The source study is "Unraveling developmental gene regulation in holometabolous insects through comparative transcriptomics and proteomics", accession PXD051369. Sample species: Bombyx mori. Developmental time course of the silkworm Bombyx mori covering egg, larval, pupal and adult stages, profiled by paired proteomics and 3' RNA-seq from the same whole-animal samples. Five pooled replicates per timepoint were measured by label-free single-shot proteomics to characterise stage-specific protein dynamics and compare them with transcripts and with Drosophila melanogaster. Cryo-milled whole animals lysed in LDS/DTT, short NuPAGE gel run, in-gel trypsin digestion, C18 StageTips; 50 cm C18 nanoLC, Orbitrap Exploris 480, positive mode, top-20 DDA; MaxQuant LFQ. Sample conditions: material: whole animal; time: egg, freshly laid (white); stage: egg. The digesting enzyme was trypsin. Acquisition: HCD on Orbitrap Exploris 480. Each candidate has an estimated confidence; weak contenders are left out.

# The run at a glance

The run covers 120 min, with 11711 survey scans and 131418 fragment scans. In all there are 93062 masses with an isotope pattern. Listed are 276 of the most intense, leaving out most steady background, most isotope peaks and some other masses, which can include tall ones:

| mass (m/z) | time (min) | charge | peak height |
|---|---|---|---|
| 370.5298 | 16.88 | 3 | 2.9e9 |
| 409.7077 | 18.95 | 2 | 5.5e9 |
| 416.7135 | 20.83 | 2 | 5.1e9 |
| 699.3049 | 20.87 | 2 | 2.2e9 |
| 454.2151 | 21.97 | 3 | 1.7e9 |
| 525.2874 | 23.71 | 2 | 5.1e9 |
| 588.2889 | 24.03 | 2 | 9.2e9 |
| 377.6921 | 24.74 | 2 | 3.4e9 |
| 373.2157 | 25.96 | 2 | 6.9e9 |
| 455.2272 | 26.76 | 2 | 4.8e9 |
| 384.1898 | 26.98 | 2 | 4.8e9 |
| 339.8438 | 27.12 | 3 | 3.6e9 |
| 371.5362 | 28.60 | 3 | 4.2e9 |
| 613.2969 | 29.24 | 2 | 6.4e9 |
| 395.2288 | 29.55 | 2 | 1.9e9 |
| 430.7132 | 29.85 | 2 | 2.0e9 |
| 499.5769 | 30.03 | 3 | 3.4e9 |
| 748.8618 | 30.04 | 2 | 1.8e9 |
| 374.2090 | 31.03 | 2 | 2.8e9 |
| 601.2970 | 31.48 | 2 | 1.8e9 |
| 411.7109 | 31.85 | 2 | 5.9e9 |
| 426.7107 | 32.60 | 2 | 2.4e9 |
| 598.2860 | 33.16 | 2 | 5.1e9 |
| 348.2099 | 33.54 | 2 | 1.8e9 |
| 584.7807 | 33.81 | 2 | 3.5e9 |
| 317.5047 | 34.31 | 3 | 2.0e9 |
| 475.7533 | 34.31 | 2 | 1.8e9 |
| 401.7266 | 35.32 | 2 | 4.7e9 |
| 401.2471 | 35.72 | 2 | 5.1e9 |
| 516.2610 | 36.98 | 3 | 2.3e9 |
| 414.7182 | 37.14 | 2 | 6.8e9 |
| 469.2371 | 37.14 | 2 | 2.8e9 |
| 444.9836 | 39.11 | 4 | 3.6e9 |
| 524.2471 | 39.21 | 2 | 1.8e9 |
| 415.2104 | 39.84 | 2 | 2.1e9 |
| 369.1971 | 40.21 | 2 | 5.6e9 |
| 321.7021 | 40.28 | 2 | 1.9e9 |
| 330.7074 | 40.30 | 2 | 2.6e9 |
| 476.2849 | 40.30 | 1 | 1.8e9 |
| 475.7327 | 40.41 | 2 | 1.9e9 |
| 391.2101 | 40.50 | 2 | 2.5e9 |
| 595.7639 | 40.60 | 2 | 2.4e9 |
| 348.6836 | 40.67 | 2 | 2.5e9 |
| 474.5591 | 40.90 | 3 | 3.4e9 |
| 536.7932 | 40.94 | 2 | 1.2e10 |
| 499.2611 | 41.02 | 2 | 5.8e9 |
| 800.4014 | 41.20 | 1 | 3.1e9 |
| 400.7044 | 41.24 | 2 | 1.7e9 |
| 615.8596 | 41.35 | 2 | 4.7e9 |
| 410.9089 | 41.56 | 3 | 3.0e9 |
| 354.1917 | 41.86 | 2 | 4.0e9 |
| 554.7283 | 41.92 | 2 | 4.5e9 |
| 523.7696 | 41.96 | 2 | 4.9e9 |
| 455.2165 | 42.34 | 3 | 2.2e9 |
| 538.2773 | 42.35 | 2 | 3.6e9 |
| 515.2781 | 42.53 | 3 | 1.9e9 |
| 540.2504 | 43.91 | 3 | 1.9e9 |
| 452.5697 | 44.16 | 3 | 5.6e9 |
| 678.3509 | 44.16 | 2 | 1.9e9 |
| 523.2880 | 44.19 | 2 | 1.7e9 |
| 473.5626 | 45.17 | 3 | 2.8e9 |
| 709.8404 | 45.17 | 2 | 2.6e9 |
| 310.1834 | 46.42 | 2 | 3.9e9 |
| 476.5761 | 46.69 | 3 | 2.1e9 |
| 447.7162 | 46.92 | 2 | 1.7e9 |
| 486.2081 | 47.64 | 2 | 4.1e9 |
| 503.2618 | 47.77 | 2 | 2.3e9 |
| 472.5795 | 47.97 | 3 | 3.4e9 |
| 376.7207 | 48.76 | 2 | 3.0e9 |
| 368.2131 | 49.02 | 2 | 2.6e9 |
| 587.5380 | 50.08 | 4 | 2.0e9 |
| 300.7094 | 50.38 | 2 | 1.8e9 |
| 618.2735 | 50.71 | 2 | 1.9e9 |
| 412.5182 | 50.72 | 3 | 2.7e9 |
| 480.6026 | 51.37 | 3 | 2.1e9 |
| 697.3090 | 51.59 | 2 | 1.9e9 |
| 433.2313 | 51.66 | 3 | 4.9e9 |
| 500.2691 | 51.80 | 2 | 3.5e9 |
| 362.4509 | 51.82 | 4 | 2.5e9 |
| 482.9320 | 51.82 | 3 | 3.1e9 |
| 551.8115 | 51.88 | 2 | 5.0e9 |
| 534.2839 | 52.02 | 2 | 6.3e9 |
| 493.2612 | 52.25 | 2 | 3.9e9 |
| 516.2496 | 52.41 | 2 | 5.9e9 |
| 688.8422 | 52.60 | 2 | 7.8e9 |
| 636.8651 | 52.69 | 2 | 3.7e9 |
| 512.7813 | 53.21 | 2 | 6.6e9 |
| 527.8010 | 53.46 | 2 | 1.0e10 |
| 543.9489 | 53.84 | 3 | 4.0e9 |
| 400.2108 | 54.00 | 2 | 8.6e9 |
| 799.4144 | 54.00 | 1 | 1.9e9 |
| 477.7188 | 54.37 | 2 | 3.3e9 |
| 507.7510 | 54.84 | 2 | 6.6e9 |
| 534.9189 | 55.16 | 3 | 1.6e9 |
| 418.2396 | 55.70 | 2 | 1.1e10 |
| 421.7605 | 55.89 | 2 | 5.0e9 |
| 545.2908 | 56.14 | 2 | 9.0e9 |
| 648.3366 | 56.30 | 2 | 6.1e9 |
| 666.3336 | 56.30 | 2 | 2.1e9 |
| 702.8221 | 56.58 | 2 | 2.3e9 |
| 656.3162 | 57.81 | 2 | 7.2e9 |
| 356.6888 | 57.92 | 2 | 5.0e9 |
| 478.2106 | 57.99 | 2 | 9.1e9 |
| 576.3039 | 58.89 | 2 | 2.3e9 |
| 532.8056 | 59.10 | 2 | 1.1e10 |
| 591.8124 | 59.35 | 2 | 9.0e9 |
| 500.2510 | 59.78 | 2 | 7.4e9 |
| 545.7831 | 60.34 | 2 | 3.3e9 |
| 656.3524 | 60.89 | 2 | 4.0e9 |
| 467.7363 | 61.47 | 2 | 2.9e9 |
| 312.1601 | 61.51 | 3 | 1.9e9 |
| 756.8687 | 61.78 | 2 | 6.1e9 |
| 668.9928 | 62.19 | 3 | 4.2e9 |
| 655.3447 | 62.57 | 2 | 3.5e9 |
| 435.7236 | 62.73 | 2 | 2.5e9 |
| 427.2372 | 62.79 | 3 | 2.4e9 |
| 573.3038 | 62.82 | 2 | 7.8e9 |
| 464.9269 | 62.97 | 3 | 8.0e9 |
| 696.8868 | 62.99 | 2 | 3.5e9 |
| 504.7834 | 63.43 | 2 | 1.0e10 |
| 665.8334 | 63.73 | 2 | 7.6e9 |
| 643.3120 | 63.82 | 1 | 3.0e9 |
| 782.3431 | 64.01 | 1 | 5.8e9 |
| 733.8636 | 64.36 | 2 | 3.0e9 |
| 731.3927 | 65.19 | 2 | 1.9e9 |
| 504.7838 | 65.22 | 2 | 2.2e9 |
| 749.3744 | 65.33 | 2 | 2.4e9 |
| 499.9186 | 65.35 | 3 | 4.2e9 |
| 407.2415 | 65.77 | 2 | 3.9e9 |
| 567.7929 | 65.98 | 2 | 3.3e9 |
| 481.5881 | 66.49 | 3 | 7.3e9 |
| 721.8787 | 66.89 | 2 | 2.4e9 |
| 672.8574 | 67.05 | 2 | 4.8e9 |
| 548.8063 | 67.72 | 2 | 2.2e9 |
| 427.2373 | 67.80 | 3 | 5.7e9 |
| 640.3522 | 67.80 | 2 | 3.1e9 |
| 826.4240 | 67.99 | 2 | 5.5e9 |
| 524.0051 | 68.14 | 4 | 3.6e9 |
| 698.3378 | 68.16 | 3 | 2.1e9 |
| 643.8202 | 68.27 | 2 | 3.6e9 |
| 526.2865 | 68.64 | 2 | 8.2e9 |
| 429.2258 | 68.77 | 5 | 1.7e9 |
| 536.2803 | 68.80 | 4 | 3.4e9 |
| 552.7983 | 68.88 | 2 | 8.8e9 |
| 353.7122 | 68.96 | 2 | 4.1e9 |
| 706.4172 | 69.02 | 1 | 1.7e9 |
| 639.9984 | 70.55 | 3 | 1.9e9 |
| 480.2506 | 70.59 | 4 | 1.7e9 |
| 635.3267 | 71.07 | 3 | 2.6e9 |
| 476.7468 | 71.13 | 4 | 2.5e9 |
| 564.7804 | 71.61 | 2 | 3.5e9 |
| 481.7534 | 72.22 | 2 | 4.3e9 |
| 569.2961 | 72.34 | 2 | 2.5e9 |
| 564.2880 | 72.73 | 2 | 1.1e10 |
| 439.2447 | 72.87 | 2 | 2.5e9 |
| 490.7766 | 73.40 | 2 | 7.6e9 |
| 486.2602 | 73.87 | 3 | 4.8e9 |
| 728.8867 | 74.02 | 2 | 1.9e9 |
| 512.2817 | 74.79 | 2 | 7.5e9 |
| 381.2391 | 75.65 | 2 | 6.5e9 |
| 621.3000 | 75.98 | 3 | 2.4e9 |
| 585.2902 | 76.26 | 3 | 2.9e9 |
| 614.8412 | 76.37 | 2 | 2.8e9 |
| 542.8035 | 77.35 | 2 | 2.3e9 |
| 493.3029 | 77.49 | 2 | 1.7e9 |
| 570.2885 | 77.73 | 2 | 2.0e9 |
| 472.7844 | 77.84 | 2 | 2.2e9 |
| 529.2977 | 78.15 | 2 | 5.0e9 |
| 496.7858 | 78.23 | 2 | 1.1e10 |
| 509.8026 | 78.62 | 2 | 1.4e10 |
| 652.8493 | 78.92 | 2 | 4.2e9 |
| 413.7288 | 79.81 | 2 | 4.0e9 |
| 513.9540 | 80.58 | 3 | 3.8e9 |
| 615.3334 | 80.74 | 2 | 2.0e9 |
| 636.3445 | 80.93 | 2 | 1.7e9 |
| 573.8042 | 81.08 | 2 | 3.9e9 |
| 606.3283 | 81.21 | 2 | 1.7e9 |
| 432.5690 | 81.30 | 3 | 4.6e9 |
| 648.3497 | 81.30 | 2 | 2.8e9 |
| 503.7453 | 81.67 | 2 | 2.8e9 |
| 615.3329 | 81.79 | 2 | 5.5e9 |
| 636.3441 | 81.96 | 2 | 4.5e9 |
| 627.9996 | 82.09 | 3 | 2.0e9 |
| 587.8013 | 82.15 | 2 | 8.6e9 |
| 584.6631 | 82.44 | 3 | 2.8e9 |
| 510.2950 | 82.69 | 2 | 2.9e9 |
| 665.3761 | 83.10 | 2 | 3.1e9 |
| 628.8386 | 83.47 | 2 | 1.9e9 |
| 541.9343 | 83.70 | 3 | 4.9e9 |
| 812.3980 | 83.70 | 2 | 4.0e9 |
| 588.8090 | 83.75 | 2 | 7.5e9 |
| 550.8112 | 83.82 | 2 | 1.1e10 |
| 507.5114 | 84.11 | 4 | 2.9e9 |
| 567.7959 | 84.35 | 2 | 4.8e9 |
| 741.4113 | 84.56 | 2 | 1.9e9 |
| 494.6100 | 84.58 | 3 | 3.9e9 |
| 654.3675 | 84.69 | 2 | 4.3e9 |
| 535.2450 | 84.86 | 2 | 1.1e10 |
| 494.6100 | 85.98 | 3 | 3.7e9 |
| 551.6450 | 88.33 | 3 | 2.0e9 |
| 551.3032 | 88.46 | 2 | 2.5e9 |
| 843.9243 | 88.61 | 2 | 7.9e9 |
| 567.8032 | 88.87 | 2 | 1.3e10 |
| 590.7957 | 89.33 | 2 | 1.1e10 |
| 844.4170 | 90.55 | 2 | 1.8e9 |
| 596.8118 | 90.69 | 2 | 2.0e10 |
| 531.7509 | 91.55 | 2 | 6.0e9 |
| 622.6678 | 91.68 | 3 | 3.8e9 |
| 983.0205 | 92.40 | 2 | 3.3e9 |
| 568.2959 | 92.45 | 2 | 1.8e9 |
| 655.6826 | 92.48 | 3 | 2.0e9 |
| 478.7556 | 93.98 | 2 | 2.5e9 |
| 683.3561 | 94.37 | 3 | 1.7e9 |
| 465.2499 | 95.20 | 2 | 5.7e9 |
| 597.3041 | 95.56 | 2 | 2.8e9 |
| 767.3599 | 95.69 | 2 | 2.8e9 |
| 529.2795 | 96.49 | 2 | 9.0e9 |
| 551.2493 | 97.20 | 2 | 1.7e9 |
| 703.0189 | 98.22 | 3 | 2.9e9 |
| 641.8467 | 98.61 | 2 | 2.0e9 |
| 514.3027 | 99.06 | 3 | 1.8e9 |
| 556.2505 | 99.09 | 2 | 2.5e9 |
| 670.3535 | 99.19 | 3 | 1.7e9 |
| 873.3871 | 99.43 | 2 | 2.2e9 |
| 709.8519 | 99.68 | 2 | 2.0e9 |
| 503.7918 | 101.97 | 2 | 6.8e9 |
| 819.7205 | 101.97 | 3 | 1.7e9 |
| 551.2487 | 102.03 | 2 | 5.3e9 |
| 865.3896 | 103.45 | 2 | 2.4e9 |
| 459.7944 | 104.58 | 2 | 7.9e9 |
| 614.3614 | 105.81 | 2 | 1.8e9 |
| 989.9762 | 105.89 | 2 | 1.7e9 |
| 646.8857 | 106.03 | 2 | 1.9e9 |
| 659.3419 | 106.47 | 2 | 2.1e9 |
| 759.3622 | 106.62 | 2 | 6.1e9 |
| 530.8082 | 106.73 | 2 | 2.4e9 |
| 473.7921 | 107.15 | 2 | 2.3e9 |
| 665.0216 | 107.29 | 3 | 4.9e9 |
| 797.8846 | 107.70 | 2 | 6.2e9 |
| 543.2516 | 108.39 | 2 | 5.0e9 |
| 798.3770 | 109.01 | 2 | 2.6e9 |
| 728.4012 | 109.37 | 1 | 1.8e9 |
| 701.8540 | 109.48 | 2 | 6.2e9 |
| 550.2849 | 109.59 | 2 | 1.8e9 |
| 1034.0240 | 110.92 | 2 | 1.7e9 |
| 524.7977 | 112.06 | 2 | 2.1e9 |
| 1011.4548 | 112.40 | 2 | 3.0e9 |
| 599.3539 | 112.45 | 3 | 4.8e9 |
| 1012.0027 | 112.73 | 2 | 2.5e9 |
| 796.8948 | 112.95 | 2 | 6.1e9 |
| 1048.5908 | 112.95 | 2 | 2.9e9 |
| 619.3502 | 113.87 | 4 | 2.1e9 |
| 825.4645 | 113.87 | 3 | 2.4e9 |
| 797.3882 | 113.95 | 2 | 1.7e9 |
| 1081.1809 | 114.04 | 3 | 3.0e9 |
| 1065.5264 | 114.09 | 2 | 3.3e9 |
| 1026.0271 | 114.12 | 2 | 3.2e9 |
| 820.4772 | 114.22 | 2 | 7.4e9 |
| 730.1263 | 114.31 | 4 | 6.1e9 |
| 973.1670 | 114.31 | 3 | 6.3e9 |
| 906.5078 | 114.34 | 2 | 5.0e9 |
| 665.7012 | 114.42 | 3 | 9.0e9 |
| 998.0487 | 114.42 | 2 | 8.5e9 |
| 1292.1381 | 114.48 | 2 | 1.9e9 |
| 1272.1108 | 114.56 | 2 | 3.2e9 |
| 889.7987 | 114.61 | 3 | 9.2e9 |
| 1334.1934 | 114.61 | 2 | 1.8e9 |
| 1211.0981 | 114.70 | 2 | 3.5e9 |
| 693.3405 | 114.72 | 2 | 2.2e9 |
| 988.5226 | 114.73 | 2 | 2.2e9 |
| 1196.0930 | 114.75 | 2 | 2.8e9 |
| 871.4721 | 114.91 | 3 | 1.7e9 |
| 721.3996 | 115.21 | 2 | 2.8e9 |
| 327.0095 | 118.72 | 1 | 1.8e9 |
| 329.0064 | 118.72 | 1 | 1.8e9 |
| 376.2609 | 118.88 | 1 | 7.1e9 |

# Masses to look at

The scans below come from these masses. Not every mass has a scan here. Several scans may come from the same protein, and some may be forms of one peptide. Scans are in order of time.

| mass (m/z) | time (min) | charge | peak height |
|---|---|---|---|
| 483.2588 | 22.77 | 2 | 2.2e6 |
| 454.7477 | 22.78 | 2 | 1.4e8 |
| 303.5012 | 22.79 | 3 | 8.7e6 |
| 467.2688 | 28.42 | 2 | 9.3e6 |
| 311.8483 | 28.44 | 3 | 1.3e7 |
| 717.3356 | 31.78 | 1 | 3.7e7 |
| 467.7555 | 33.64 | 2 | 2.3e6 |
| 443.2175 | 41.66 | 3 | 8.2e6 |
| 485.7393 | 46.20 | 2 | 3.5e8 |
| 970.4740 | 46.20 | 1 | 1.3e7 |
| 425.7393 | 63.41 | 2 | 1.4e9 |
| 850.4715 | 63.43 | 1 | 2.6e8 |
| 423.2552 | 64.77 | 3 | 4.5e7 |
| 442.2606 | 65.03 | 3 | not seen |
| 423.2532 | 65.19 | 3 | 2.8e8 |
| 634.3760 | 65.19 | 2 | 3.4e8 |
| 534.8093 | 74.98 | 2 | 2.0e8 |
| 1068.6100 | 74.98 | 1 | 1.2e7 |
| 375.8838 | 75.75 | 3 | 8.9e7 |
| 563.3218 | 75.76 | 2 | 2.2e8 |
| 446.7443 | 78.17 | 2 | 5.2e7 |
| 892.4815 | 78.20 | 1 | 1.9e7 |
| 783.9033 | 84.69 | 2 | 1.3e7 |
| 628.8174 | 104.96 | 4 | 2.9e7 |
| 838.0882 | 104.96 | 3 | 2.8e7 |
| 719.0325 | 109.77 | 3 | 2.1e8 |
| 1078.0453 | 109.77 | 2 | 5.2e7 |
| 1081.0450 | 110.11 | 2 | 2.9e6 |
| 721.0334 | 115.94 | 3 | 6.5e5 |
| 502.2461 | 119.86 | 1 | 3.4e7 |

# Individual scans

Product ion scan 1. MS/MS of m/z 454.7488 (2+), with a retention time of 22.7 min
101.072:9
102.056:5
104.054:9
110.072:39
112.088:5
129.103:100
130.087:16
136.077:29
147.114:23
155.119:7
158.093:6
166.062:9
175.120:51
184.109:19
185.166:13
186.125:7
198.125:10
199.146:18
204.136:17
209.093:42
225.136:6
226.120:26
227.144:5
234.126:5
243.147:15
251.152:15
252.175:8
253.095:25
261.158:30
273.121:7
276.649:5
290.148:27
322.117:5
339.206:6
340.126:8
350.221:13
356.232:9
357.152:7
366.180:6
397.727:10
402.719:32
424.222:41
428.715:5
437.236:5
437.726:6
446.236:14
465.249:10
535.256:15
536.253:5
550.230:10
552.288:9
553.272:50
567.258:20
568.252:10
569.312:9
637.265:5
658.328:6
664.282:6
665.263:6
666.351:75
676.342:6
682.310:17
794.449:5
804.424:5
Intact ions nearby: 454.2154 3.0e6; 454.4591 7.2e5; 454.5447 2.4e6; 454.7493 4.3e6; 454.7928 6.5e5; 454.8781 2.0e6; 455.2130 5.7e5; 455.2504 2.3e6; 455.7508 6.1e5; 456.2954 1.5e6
Peptide call: NKLEYGGK
Probability: 0.99
Identified fragments: 102.056: immonium E, 129.103: y1-H2O, 130.087: y1-NH3, 136.077: immonium Y, 147.114: y1, 186.125: y2-H2O, 204.136: y2, 225.136: b2-H2O, 226.120: b2-NH3, 243.147: b2, 261.158: y3, 339.206: b3-NH3, 356.232: b3, 397.727: y7++, 424.222: y4, 446.236: precursor-NH3++, 535.256: y5-H2O, 666.351: y6, 794.449: y7

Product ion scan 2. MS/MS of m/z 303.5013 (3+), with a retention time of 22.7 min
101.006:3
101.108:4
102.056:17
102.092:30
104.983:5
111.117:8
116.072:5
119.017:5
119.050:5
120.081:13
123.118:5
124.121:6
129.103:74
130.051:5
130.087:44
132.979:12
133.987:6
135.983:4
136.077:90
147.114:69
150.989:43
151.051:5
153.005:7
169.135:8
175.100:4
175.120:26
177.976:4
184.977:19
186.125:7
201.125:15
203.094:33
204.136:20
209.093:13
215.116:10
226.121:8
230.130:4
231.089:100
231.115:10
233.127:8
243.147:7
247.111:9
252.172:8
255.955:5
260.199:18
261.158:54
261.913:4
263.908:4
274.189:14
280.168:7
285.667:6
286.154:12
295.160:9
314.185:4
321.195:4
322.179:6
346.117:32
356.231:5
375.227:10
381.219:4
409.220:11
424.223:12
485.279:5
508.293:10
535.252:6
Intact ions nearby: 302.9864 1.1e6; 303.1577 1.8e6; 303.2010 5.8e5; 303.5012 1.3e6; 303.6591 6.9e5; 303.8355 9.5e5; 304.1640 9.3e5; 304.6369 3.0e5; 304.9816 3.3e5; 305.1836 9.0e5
The same neutral mass as scan 1, in a different charge state and at about the same time. Recurring here: that scan's b2, b3, y1, y2, y3 and y4.
Peptide call: NKLEYGGK
Probability: 0.99
Identified fragments: 101.108: immonium K, 102.056: immonium E, 129.103: y1-H2O, 130.087: y1-NH3, 136.077: immonium Y, 147.114: y1, 186.125: y2-H2O, 204.136: y2, 226.121: b2-NH3, 243.147: b2, 261.158: y3, 356.231: b3, 424.223: y4, 485.279: b4, 535.252: y5-H2O

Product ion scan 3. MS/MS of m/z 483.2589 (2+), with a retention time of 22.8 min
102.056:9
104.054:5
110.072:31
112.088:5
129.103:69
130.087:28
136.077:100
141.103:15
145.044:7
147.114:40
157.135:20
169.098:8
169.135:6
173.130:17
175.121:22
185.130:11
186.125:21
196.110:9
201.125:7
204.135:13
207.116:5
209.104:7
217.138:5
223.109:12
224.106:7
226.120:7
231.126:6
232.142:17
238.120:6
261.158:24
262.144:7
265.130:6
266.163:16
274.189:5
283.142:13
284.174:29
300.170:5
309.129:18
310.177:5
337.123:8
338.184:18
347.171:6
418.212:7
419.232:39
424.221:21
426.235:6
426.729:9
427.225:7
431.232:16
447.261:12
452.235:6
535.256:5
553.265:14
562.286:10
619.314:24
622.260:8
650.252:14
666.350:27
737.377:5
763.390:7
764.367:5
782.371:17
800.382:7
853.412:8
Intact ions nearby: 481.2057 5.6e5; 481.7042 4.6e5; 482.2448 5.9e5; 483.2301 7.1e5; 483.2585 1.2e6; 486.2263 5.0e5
Compared with scan 1, this peptide measures about 57.02 Da heavier. Recurring here: scan 1's y1, y2, y3, y4 and y6. Shifted by that mass, divided by the ion's charge: that scan's b2 to 300.170, y7++ to 426.235.
Peptide call: NK[Carbamidomethyl]LEYGGK
Probability: 0.70
Also possible: [Carbamidomethyl]-NKLEYGGK (confidence 0.20)
Localization is not certain.
Identified fragments, assuming the first: 102.056: immonium E, 129.103: y1-H2O, 130.087: y1-NH3, 136.077: immonium Y, 147.114: y1, 186.125: y2-H2O, 204.135: y2, 261.158: y3, 283.142: b2-NH3, 300.170: b2, 424.221: y4, 426.235: y7++, 535.256: y5-H2O, 553.265: y5, 666.350: y6

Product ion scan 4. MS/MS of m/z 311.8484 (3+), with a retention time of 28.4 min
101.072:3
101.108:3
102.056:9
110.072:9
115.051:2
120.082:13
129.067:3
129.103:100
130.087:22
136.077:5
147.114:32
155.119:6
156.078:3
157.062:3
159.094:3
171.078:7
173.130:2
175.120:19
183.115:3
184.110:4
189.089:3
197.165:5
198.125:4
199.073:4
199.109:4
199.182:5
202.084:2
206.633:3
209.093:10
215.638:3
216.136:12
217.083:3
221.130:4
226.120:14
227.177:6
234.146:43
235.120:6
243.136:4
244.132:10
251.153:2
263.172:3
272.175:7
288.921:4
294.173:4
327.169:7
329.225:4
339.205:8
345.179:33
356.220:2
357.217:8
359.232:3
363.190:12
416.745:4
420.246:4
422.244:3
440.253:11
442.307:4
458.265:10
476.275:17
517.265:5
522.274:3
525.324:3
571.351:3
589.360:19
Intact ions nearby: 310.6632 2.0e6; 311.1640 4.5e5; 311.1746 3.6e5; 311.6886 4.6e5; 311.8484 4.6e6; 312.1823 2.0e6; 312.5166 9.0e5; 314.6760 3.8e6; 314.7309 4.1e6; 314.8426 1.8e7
Peptide call: TDKLLESK
Probability: 0.99
Identified fragments: 101.108: immonium K, 102.056: immonium E, 129.103: y1-H2O, 130.087: y1-NH3, 147.114: y1, 189.089: a2, 199.073: b2-H2O, 199.182: int LL-CO, 216.136: y2-H2O, 217.083: b2, 227.177: int LL, 234.146: y2, 243.136: int LE, 244.132: int DK, 327.169: b3-H2O, 345.179: b3, 356.220: int LLE, 357.217: int DKL, 359.232: y6++, 363.190: y3, 416.745: y7++, 440.253: b4-H2O, 458.265: b4, 476.275: y4, 571.351: b5, 589.360: y5

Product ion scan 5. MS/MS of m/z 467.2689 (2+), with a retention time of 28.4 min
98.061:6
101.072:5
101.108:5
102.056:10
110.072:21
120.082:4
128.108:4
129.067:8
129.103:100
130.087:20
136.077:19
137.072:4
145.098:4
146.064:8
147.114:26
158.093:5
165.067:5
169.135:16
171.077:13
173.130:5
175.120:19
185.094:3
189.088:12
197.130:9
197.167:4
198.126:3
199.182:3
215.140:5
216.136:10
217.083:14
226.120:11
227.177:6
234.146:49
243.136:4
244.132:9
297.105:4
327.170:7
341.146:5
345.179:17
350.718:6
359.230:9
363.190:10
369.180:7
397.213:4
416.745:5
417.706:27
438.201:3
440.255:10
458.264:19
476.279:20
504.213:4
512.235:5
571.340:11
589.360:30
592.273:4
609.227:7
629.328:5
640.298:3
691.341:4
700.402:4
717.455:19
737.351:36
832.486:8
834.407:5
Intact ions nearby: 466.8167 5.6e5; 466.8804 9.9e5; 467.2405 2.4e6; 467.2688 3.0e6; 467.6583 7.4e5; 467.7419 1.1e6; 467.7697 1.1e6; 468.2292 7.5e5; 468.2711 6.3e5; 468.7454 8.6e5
Same neutral mass as scan 4, in a different charge state and at about the same time. Recurring here: scan 4's b4, y1, y2, y3, y4, y5, y6++ and y7++.
Peptide call: TDKLLESK
Probability: 0.99
Identified fragments: 101.108: immonium K, 102.056: immonium E, 129.103: y1-H2O, 130.087: y1-NH3, 147.114: y1, 189.088: a2, 199.182: int LL-CO, 215.140: int LE-CO, 216.136: y2-H2O, 217.083: b2, 227.177: int LL, 234.146: y2, 243.136: int LE, 244.132: int DK, 327.170: b3-H2O, 345.179: b3, 350.718: y6-NH3++, 359.230: y6++, 363.190: y3, 416.745: y7++, 440.255: b4-H2O, 458.264: b4, 476.279: y4, 589.360: y5, 717.455: y6, 832.486: y7

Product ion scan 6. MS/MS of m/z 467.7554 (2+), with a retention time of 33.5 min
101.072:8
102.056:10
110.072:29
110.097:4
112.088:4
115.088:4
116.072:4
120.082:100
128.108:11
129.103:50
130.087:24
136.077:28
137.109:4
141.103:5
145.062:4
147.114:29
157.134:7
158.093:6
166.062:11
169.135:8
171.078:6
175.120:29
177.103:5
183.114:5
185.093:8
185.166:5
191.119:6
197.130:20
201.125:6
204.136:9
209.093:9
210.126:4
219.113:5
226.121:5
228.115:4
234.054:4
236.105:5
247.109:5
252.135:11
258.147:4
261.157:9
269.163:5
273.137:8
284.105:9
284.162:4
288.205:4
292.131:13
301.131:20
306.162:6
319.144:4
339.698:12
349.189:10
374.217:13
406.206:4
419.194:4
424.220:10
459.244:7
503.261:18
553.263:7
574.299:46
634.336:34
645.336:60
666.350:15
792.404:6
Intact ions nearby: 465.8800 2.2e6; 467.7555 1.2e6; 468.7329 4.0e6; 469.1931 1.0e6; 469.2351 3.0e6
Compared with scan 1, the neutral mass is about 26.01 Da heavier. Recurring here: that scan's y1, y2, y3, y4 and y6. Moved by the same mass: scan 1's b2 to 269.163.
Peptide call: [Delta:H(2)C(2)]-NKLEYGGK
Probability: 0.85
Identified fragments: 102.056: immonium E, 129.103: y1-H2O, 130.087: y1-NH3, 136.077: immonium Y, 147.114: y1, 204.136: y2, 252.135: b2-NH3, 261.157: y3, 269.163: b2, 424.220: y4, 459.244: precursor-NH3++, 553.263: y5, 666.350: y6

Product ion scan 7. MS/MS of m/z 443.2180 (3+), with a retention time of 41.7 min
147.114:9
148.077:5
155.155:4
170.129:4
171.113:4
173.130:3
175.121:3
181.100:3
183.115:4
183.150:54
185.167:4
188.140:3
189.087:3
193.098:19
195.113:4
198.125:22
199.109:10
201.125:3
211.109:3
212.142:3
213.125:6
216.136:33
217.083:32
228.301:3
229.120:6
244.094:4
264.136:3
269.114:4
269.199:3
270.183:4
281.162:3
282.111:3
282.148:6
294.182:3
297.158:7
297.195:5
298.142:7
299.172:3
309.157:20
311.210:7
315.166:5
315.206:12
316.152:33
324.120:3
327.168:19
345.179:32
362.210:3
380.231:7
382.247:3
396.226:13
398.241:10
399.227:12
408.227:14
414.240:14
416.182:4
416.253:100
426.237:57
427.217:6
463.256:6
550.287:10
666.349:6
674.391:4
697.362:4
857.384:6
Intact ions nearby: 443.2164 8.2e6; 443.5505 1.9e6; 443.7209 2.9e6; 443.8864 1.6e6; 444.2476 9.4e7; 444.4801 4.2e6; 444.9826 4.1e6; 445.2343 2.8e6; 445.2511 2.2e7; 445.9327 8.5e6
Peptide call: NDKIC[Carbamidomethyl]FSTNTK
Probability: 0.90
Identified fragments: 147.114: y1, 316.152: b5++, 345.179: y3-NH3, 362.210: y3, 463.256: y4, 550.287: y5, 697.362: y6, 857.384: y7

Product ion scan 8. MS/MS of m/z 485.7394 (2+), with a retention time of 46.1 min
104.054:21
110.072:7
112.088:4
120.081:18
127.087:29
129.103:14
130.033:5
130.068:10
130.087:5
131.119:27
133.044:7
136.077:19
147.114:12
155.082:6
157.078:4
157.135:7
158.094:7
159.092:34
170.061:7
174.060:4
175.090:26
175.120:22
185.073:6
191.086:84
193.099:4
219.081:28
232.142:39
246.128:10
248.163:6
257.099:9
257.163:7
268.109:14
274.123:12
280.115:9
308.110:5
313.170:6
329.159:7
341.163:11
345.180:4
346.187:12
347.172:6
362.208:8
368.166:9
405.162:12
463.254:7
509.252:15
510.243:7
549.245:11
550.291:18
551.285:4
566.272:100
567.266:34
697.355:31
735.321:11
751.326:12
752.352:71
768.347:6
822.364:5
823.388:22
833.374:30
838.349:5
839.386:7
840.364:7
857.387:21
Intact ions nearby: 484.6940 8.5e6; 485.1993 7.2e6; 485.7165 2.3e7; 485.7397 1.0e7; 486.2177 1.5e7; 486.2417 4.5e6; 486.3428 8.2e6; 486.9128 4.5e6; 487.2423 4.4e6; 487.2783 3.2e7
Relative to scan 7, this peptide measures about 357.17 Da lighter. Recurring here: scan 7's y1, y3, y4, y5, y6 and y7.
Peptide call: IC[Carbamidomethyl]FSTNTK
Probability: 0.99
Identified fragments: 120.081: immonium F, 129.103: y1-H2O, 130.087: y1-NH3, 133.044: immonium C(cam), 147.114: y1, 246.128: a2, 248.163: y2, 274.123: b2, 345.180: y3-NH3, 362.208: y3, 463.254: y4, 550.291: y5, 697.355: y6, 839.386: y7-H2O, 840.364: y7-NH3, 857.387: y7

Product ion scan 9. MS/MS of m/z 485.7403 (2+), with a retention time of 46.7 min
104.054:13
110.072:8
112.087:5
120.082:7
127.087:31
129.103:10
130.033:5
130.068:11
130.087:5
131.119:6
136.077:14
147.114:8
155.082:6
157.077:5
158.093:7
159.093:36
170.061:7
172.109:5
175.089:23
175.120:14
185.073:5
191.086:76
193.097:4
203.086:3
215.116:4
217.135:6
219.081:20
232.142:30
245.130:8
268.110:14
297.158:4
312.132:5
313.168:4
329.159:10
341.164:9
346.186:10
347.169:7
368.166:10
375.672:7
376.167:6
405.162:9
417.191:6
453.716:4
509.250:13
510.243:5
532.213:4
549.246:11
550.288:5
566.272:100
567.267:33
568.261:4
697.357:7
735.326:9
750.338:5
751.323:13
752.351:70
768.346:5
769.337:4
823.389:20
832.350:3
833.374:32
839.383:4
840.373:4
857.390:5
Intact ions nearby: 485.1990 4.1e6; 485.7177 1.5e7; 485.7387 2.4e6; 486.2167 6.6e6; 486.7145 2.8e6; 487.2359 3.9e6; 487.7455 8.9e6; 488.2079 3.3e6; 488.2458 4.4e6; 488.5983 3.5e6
The same precursor as scan 8. Recurring here: that scan's y1, y5, y6 and y7.
Peptide call: IC[Carbamidomethyl]FSTNTK
Probability: 0.90
Identified fragments: 120.082: immonium F, 129.103: y1-H2O, 130.087: y1-NH3, 147.114: y1, 550.288: y5, 697.357: y6, 839.383: y7-H2O, 857.390: y7

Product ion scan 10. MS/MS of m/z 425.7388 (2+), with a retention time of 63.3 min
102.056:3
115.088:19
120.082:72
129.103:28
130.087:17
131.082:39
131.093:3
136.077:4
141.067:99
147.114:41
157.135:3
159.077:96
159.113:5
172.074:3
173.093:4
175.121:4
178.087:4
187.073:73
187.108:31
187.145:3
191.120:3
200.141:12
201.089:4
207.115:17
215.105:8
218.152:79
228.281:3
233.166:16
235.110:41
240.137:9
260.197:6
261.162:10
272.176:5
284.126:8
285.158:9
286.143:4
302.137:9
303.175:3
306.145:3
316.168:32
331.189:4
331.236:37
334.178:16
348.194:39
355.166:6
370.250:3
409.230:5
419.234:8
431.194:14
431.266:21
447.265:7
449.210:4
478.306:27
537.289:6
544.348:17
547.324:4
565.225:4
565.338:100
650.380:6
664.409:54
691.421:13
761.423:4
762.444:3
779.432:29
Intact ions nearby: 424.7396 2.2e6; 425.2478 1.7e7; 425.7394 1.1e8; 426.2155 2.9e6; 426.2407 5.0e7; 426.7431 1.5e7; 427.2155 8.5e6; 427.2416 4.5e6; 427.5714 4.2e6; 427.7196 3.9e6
Peptide call: ADVSFLAK
Probability: 0.99
Identified fragments: 120.082: immonium F, 129.103: y1-H2O, 130.087: y1-NH3, 147.114: y1, 159.077: a2, 159.113: int VS-CO, 187.073: b2, 187.108: int VS, 200.141: y2-H2O, 207.115: int SF-CO, 215.105: int DV, 218.152: y2, 233.166: int FL-CO, 235.110: int SF, 261.162: int FL, 284.126: int DVS-H2O, 286.143: b3, 302.137: int DVS, 316.168: int VSF-H2O, 331.236: y3, 334.178: int VSF, 348.194: int SFL, 355.166: b4-H2O, 419.234: int SFLA, 447.265: int VSFL, 449.210: int DVSF, 478.306: y4, 547.324: y5-H2O, 565.338: y5, 664.409: y6, 761.423: y7-H2O, 779.432: y7

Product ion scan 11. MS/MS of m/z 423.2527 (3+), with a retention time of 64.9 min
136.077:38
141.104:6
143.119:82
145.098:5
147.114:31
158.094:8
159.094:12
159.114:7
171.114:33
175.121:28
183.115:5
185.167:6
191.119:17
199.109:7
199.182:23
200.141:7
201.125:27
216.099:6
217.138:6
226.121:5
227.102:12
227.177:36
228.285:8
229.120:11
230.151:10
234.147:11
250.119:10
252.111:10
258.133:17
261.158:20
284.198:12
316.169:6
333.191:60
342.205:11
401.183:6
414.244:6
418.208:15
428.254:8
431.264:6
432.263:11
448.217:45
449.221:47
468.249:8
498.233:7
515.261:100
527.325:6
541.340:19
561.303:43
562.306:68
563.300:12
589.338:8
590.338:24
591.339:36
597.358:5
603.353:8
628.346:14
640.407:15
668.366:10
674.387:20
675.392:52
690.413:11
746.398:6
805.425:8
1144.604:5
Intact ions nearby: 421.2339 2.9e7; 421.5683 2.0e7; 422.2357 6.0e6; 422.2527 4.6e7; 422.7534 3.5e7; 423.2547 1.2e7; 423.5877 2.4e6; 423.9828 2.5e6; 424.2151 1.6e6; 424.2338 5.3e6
Peptide call: AKVEIVLPNER
Probability: 0.99
Identified fragments: 141.104: b3-H2O++, 158.094: y1-NH3, 175.121: y1, 183.115: b2-NH3, 200.141: b2, 258.133: y4++, 342.205: int VEI, 401.183: y3-NH3, 418.208: y3, 428.254: b4, 498.233: y4-NH3, 515.261: y4, 541.340: b5, 590.338: y10-NH3++, 628.346: y5, 640.407: b6

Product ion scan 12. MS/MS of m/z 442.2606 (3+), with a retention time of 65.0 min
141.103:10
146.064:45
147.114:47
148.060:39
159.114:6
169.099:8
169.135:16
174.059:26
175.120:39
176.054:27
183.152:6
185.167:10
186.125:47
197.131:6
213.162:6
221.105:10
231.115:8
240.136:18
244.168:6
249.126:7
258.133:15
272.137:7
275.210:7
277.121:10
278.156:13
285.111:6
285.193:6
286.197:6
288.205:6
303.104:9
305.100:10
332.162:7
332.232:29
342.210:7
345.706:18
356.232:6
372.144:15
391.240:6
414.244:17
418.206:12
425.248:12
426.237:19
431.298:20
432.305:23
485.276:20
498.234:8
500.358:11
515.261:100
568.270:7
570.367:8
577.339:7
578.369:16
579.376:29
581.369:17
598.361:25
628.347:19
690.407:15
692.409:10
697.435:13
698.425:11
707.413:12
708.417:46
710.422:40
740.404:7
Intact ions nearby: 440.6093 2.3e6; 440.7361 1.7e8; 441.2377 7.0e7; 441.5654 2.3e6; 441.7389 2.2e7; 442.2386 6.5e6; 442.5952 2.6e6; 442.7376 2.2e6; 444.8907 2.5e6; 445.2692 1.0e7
Relative to scan 11, the neutral mass is about 57.02 Da heavier. The peaks in common include that scan's y1, y3, y4, y4++ and y5. Shifted by that mass: scan 11's b4 to 485.276, b5 to 598.361, b6 to 697.435.
Peptide call: AK[Carbamidomethyl]VEIVLPNER
Probability: 0.60
Also possible: [Carbamidomethyl]-AKVEIVLPNER (confidence 0.10)
Localization is not certain.
Identified fragments, assuming the first: 175.120: y1, 240.136: b2-NH3, 249.126: y4-H2O++, 258.133: y4++, 356.232: b3, 418.206: y3, 485.276: b4, 498.234: y4-NH3, 515.261: y4, 570.367: a5, 598.361: b5, 628.347: y5, 697.435: b6

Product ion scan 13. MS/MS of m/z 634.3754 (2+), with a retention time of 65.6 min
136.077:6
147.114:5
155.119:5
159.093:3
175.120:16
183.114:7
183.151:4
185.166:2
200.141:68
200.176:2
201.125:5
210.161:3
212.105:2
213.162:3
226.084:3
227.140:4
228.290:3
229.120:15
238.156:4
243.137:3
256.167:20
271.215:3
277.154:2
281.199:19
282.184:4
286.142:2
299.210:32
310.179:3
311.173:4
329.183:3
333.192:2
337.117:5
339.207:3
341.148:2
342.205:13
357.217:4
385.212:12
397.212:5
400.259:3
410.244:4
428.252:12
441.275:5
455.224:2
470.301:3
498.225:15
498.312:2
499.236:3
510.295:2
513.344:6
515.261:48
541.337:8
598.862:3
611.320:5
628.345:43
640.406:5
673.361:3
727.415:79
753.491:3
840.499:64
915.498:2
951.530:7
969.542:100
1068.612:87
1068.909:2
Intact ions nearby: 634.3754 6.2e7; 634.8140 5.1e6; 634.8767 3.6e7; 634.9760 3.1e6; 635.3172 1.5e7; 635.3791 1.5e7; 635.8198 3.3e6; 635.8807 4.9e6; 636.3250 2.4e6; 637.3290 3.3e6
Same neutral mass as scan 11, at another charge. The peaks in common include that scan's b2, b4, b5, b6, y1, y4 and y5.
Peptide call: AKVEIVLPNER
Probability: 0.99
Identified fragments: 175.120: y1, 183.114: b2-NH3, 185.166: int IV-CO, 200.141: b2, 201.125: int VE-CO, 212.105: int PN, 213.162: int IV, 229.120: int VE, 243.137: int EI, 271.215: a3, 281.199: b3-H2O, 282.184: b3-NH3, 299.210: b3, 339.207: int KVE-H2O, 341.148: int PNE, 342.205: int VEI, 357.217: int KVE, 400.259: a4, 410.244: b4-H2O, 428.252: b4, 441.275: int VEIV, 470.301: int KVEI, 513.344: a5, 515.261: y4, 541.337: b5, 598.862: y10++, 611.320: y5-NH3, 628.345: y5, 640.406: b6, 727.415: y6, 753.491: b7, 840.499: y7, 951.530: y8-H2O, 969.542: y8, 1068.612: y9

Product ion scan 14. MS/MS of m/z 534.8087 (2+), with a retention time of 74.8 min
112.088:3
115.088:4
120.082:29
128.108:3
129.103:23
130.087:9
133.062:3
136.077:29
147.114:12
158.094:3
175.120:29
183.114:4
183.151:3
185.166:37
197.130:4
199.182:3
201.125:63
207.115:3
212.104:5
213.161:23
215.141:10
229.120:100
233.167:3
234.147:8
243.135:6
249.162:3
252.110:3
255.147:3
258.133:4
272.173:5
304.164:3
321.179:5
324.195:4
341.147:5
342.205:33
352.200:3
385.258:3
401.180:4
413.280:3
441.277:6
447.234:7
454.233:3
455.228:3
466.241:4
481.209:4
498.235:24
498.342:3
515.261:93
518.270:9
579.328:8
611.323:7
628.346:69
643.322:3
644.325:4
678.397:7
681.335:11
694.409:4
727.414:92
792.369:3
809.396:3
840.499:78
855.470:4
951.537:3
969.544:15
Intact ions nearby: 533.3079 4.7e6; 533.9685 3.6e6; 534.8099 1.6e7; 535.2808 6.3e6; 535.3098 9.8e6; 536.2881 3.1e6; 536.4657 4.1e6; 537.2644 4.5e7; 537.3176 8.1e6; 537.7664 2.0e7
Against scan 13, this peptide measures about 199.13 Da lighter. Shared peaks include that scan's y1, y4, y5, y6, y7 and y8. Moved by the same mass: scan 13's b4 to 229.120 (b2 here), b5 to 342.205 (b3 here), b6 to 441.277 (b4 here).
Peptide call: VEIVLPNER
Probability: 0.99
Identified fragments: 112.088: immonium R-NH3, 158.094: y1-NH3, 175.120: y1, 185.166: int IV-CO, 201.125: a2, 212.104: int PN, 213.161: int IV, 215.141: int EI-CO, 229.120: b2, 243.135: int EI, 258.133: y4++, 304.164: y2, 324.195: b3-H2O, 341.147: int PNE, 342.205: b3, 401.180: y3-NH3, 413.280: a4, 441.277: b4, 454.233: int LPNE, 498.235: y4-NH3, 515.261: y4, 611.323: y5-NH3, 628.346: y5, 727.414: y6, 840.499: y7, 951.537: y8-H2O, 969.544: y8

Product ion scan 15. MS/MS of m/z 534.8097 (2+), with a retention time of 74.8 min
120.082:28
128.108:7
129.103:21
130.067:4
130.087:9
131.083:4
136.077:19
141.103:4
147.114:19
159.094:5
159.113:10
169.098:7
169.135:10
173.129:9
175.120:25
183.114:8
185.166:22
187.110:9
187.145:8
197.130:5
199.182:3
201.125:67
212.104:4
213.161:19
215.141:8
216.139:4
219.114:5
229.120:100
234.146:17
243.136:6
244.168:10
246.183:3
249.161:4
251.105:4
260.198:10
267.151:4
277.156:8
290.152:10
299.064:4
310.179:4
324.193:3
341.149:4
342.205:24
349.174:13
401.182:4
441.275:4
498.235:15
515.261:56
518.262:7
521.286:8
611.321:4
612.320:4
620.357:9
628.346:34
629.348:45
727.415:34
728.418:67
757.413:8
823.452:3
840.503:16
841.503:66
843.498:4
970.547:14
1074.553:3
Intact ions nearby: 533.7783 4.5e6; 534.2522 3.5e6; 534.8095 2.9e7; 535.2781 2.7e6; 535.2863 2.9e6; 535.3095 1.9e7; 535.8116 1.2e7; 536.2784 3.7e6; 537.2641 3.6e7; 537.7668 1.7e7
Same precursor as scan 14 and at about the same time. Shared peaks include that scan's b2, b3, b4, y1, y4, y5, y6 and y7.
Peptide call: VEIVLPNER
Probability: 0.99
Identified fragments: 175.120: y1, 201.125: a2, 229.120: b2, 324.193: b3-H2O, 341.149: int PNE, 342.205: b3, 401.182: y3-NH3, 441.275: b4, 498.235: y4-NH3, 515.261: y4, 611.321: y5-NH3, 628.346: y5, 727.415: y6, 840.503: y7

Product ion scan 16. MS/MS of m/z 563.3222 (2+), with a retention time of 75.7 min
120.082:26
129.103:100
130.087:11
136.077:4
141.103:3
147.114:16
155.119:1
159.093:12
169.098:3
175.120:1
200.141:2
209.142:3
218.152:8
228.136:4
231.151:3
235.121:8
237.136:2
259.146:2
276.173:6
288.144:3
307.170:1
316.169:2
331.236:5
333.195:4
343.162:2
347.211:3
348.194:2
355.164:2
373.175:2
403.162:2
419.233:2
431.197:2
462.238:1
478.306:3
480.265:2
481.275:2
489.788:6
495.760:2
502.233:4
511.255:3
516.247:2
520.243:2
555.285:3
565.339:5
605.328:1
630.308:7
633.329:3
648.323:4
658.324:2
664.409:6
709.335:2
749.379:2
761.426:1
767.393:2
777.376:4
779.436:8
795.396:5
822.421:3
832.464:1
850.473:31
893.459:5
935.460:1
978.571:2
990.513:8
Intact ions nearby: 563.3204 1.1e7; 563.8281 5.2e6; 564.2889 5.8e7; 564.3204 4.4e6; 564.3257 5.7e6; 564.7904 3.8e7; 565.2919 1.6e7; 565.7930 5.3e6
Compared with scan 10, the neutral mass is about 275.17 Da heavier. Shared peaks include scan 10's y1, y2, y3, y4, y5, y6 and y7. Shifted by that mass: that scan's b2 to 462.238 (b4 here).
Peptide call: FKADVSFLAK
Probability: 0.99
Identified fragments: 120.082: immonium F, 129.103: y1-H2O, 130.087: y1-NH3, 147.114: y1, 200.141: y2-H2O, 218.152: y2, 259.146: b2-NH3, 276.173: b2, 331.236: y3, 347.211: b3, 348.194: int SFL, 373.175: int ADVS, 419.233: int SFLA, 462.238: b4, 478.306: y4, 481.275: y9-NH3++, 489.788: y9++, 565.339: y5, 664.409: y6, 761.426: y7-H2O, 779.436: y7, 832.464: y8-H2O, 850.473: y8, 978.571: y9
Probably mixed in: HPALNDFWK, 2+, precursor 564.29. Ions: 235.121: b2, 333.195: y2, 480.265: y3, 709.335: y5, 822.421: y6, 893.459: y7, 990.513: y8

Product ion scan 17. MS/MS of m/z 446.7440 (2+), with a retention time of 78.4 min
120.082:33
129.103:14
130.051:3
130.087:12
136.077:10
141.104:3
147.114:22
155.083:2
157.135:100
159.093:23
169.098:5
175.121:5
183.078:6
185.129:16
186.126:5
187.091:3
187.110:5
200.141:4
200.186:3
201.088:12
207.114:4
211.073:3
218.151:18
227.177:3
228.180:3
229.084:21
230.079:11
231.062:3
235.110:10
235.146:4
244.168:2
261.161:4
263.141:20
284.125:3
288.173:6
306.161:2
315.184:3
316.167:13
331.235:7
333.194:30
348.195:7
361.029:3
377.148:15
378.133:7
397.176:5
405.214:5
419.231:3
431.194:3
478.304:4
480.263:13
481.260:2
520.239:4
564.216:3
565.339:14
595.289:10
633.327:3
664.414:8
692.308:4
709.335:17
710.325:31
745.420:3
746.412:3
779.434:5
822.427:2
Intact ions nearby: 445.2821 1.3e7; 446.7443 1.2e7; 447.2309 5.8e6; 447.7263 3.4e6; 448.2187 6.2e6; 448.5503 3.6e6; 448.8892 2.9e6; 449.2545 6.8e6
Against scan 10, the neutral mass is about 42.01 Da heavier. Recurring here: scan 10's y1, y2, y3, y4, y5, y6 and y7. Shifted by that mass: that scan's b2 to 229.084.
Peptide call: [Acetyl]-ADVSFLAK
Probability: 0.85
Identified fragments: 120.082: immonium F, 129.103: y1-H2O, 130.087: y1-NH3, 147.114: y1, 200.141: y2-H2O, 201.088: a2, 211.073: b2-H2O, 218.151: y2, 229.084: b2, 331.235: y3, 348.195: int SFL, 397.176: b4-H2O, 419.231: int SFLA, 478.304: y4, 565.339: y5, 664.414: y6, 779.434: y7

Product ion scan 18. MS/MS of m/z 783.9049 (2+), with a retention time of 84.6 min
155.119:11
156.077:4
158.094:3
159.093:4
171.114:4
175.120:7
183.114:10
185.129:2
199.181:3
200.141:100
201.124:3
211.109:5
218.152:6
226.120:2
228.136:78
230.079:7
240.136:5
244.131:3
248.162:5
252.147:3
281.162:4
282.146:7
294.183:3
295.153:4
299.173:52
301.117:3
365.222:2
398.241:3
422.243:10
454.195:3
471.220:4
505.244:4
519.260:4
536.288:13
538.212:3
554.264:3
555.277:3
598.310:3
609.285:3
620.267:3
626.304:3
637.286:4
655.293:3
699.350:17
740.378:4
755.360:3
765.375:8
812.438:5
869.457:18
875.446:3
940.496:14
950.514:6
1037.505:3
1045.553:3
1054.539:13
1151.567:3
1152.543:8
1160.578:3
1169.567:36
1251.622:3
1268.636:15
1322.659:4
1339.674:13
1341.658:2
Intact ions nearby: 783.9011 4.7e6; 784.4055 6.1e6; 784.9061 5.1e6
Peptide call: NIAVN[Deamidated]NAGLYNGFAK
Probability: 0.98
Identified fragments: 171.114: int AV, 185.129: int IA, 200.141: a2, 201.124: y2-NH3, 211.109: b2-NH3, 218.152: y2, 228.136: b2, 230.079: int N[Deamidated]N, 281.162: b3-H2O, 282.146: b3-NH3, 299.173: b3, 301.117: int N[Deamidated]NA, 365.222: y3, 398.241: b4, 422.243: y4, 519.260: y5-NH3, 536.288: y5, 626.304: y12-NH3++, 699.350: y6, 812.438: y7, 869.457: y8, 940.496: y9, 1037.505: y10-NH3, 1054.539: y10, 1152.543: y11-NH3, 1169.567: y11, 1268.636: y12, 1322.659: y13-NH3, 1339.674: y13

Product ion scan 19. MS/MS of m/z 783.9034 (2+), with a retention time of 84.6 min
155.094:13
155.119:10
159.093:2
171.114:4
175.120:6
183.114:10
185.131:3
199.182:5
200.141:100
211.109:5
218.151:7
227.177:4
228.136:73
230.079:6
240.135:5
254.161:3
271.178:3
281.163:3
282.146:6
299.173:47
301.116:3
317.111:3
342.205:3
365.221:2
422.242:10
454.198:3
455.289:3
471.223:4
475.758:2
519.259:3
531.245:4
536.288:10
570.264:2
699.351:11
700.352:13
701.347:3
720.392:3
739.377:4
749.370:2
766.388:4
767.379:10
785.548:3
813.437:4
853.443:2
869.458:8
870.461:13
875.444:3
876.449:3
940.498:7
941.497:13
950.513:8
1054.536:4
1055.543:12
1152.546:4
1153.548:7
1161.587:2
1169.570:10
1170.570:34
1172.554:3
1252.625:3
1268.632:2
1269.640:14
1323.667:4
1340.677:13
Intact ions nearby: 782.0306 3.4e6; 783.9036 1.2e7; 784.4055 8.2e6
The same precursor as scan 18 and at about the same time. Shared peaks include that scan's y4, y5, y6, y8, y9, y10, y11 and y12.
Peptide call: NIAVN[Deamidated]NAGLYNGFAK
Probability: 0.95
Identified fragments: 171.114: int AV, 185.131: int IA, 200.141: a2, 211.109: b2-NH3, 218.151: y2, 228.136: b2, 230.079: int N[Deamidated]N, 271.178: a3, 281.163: b3-H2O, 282.146: b3-NH3, 299.173: b3, 301.116: int N[Deamidated]NA, 365.221: y3, 422.242: y4, 519.259: y5-NH3, 536.288: y5, 699.351: y6, 869.458: y8, 940.498: y9, 1054.536: y10, 1152.546: y11-NH3, 1169.570: y11, 1268.632: y12

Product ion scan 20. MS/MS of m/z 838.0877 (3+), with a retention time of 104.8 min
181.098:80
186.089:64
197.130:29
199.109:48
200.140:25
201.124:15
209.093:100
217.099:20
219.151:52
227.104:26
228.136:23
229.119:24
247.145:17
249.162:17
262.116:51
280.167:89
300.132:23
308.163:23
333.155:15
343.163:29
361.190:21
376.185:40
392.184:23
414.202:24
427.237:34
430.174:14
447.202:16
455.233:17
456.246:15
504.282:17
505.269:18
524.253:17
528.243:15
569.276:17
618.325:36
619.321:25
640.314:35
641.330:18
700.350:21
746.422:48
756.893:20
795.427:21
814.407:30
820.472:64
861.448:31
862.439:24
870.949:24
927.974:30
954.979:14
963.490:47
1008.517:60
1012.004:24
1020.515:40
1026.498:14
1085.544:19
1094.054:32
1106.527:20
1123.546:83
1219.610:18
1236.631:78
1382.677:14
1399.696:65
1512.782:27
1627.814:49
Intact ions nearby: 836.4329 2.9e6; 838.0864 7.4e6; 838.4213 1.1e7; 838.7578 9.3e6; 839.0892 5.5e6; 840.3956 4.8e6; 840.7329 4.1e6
Peptide call: EPVFNANIDLYLDFDKNKNDK
Probability: 0.99
Identified fragments: 186.089: int NA, 197.130: int PV, 199.109: a2, 200.140: int NI-CO, 201.124: int ID-CO, 209.093: b2-H2O, 219.151: int VF-CO, 227.104: b2, 228.136: int NI, 229.119: int ID, 247.145: int VF, 300.132: int NAN, 308.163: b3-H2O, 343.163: int NID, 361.190: int VFN, 376.185: y3, 392.184: int DLY, 414.202: int ANID, 447.202: int FNAN, 455.233: b4-H2O, 456.246: int NIDL, 504.282: y4, 505.269: int IDLY, 569.276: b5-H2O, 618.325: y5, 640.314: b6-H2O, 700.350: y11++, 746.422: y6, 756.893: y12++, 814.407: y13++, 861.448: y7, 862.439: y14-NH3++, 870.949: y14++, 927.974: y15++, 954.979: y16-NH3++, 963.490: y16++, 1008.517: y8, 1012.004: y17-NH3++, 1020.515: y17++, 1085.544: y18-NH3++, 1094.054: y18++, 1106.527: y9-NH3, 1123.546: y9, 1219.610: y10-NH3, 1236.631: y10, 1382.677: y11-NH3, 1399.696: y11, 1512.782: y12, 1627.814: y13

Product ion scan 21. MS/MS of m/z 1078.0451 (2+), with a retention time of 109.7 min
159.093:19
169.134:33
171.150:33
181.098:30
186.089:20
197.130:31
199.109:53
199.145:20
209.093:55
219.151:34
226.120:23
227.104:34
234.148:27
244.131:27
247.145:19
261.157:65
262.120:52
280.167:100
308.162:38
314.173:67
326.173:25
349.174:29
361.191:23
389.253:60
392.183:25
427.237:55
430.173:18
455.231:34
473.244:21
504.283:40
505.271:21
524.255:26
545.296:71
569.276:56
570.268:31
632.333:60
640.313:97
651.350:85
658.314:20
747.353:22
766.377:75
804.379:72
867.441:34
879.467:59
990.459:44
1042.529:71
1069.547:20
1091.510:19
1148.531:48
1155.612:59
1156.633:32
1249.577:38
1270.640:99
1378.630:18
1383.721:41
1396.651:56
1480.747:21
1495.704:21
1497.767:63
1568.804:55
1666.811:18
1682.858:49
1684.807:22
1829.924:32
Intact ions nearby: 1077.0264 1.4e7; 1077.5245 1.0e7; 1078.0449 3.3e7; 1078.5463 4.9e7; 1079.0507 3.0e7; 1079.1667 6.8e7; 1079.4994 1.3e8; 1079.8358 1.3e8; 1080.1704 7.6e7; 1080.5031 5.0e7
Against scan 20, the neutral mass is about 357.17 Da lighter. Recurring here: that scan's b2. Shifted by that mass: scan 20's y5 to 261.157 (y2 here), y6 to 389.253 (y3 here), y7 to 504.283 (y4 here), y8 to 651.350 (y5 here), y9 to 766.377 (y6 here).
Peptide call: EPVFNANIDLYLDFDKNK
Probability: 0.99
Identified fragments: 169.134: int PV-CO, 186.089: int NA, 197.130: int PV, 199.109: a2, 209.093: b2-H2O, 219.151: int VF-CO, 227.104: b2, 244.131: y2-NH3, 247.145: int VF, 261.157: y2, 262.120: int FN, 308.162: b3-H2O, 326.173: b3, 361.191: int VFN, 389.253: y3, 392.183: int DLY, 455.231: b4-H2O, 473.244: b4, 504.283: y4, 505.271: int IDLY, 569.276: b5-H2O, 640.313: b6-H2O, 651.350: y5, 766.377: y6, 867.441: b8-H2O, 879.467: y7, 1042.529: y8, 1155.612: y9, 1270.640: y10, 1383.721: y11, 1480.747: y12-NH3, 1497.767: y12, 1568.804: y13, 1682.858: y14, 1829.924: y15

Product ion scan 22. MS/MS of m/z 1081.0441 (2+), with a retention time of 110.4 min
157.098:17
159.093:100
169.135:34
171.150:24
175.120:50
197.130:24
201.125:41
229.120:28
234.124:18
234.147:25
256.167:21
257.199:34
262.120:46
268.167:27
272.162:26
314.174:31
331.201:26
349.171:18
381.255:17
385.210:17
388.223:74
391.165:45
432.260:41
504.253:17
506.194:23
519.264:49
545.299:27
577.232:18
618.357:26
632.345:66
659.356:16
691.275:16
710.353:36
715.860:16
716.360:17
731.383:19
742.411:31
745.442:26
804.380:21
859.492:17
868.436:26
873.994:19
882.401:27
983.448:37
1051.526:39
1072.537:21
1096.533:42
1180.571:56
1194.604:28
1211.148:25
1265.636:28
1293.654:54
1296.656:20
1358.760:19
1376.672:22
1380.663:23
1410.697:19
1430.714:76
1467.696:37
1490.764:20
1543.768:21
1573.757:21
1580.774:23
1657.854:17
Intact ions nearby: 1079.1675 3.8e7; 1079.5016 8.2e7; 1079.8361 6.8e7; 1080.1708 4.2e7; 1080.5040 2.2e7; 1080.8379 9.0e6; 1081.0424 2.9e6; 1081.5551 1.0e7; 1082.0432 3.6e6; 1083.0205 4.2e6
Peptide call: NFELNIHLEGNFDLTGATR
Probability: 0.99
Identified fragments: 175.120: y1, 234.124: a2, 262.120: b2, 272.162: int LTG, 391.165: b3, 504.253: b4, 618.357: y6, 715.860: y13++, 716.360: y7-NH3, 731.383: b6, 868.436: b7, 1051.526: y10, 1072.537: precursor-NH3++, 1180.571: y11, 1293.654: y12, 1410.697: b12-H2O, 1430.714: y13, 1657.854: y15

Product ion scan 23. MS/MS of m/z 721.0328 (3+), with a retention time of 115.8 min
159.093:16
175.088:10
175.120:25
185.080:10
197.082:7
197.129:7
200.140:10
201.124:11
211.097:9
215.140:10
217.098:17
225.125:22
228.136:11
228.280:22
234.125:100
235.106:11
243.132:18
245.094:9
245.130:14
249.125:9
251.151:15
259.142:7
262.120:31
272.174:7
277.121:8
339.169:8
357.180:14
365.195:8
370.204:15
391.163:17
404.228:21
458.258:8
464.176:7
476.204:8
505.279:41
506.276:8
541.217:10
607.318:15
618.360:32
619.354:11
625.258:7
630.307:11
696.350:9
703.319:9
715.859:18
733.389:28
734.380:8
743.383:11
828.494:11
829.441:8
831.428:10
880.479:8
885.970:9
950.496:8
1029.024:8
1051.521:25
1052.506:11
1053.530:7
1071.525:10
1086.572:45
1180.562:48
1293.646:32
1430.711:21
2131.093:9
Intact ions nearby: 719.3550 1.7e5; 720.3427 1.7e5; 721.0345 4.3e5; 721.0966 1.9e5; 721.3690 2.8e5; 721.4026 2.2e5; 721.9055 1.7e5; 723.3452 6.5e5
Same neutral mass as scan 22, at another charge, but 5 min later. Recurring here: scan 22's b3, y1, y6, y10, y11, y12, y13 and y13++.
Peptide call: NFELNIHLEGNFDLTGATR
Probability: 0.99
Identified fragments: 175.120: y1, 197.129: int LT-H2O, 200.140: int LN-CO, 215.140: int LT, 228.136: int LN, 234.125: a2, 245.094: b2-NH3, 249.125: int FE-CO, 251.151: int IH, 259.142: y2-NH3, 262.120: b2, 277.121: int FE, 339.169: int ELN-H2O, 357.180: int ELN, 365.195: int NIH, 391.163: b3, 404.228: y4, 505.279: y5, 618.360: y6, 715.859: y13++, 733.389: y7, 885.970: y16++, 950.496: y17++, 1051.521: y10, 1180.562: y11, 1293.646: y12, 1430.711: y13

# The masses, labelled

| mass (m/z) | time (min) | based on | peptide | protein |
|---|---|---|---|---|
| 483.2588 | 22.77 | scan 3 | NK[Carbamidomethyl]LEYGGK (site uncertain) | Apolipophorins (A0A8R2AKU9) |
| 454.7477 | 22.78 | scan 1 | NKLEYGGK | Apolipophorins (A0A8R2AKU9) |
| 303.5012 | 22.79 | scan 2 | NKLEYGGK | Apolipophorins (A0A8R2AKU9) |
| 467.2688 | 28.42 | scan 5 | TDKLLESK | Apolipophorins (A0A8R2AKU9) |
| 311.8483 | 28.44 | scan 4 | TDKLLESK | Apolipophorins (A0A8R2AKU9) |
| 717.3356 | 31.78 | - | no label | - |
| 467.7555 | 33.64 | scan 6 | [Delta:H(2)C(2)]-NKLEYGGK | Apolipophorins (A0A8R2AKU9) |
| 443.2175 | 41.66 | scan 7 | NDKIC[Carbamidomethyl]FSTNTK | Apolipophorins (A0A8R2AKU9) |
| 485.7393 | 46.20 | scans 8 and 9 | IC[Carbamidomethyl]FSTNTK | Apolipophorins (A0A8R2AKU9) |
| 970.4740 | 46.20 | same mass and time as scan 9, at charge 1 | IC[Carbamidomethyl]FSTNTK | Apolipophorins (A0A8R2AKU9) |
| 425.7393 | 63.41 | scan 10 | ADVSFLAK | Apolipophorins (A0A8R2AKU9) |
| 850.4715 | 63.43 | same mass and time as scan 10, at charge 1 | ADVSFLAK | Apolipophorins (A0A8R2AKU9) |
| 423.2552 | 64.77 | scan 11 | AKVEIVLPNER | Apolipophorins (A0A8R2AKU9) |
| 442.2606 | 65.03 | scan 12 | AK[Carbamidomethyl]VEIVLPNER (uncertain) | Apolipophorins (A0A8R2AKU9), if the peptide is right |
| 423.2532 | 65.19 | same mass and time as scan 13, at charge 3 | AKVEIVLPNER | Apolipophorins (A0A8R2AKU9) |
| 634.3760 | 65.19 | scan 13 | AKVEIVLPNER | Apolipophorins (A0A8R2AKU9) |
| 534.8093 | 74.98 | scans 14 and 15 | VEIVLPNER | Apolipophorins (A0A8R2AKU9) |
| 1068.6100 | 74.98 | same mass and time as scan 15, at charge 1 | VEIVLPNER | Apolipophorins (A0A8R2AKU9) |
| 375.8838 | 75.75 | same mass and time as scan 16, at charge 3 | FKADVSFLAK | Apolipophorins (A0A8R2AKU9) |
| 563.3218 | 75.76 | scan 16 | FKADVSFLAK | Apolipophorins (A0A8R2AKU9) |
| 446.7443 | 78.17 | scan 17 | [Acetyl]-ADVSFLAK | Apolipophorins (A0A8R2AKU9) |
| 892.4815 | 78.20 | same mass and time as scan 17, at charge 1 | [Acetyl]-ADVSFLAK | Apolipophorins (A0A8R2AKU9) |
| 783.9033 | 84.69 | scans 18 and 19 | NIAVN[Deamidated]NAGLYNGFAK | Apolipophorins (A0A8R2AKU9) |
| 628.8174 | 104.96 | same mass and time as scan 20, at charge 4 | EPVFNANIDLYLDFDKNKNDK | Apolipophorins (A0A8R2AKU9) |
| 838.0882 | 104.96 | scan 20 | EPVFNANIDLYLDFDKNKNDK | Apolipophorins (A0A8R2AKU9) |
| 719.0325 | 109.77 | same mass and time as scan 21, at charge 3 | EPVFNANIDLYLDFDKNK | Apolipophorins (A0A8R2AKU9) |
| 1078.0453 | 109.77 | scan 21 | EPVFNANIDLYLDFDKNK | Apolipophorins (A0A8R2AKU9) |
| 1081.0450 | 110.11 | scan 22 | NFELNIHLEGNFDLTGATR | Apolipophorins (A0A8R2AKU9) |
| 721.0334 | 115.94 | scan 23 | NFELNIHLEGNFDLTGATR | Apolipophorins (A0A8R2AKU9) |
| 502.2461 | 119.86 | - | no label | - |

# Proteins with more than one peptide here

- Scans 1, 2, 3, 4, 5, 6, 7, 8, 9, 10, 11, 13, 14, 15, 16, 17, 18, 19, 20, 21, 22 and 23: 12 peptides of Apolipophorins (A0A8R2AKU9). These scans cover residues 1460-1498, 1500-1545 and 1554-1568 of its 3314 residues. Scan 12 may belong here too.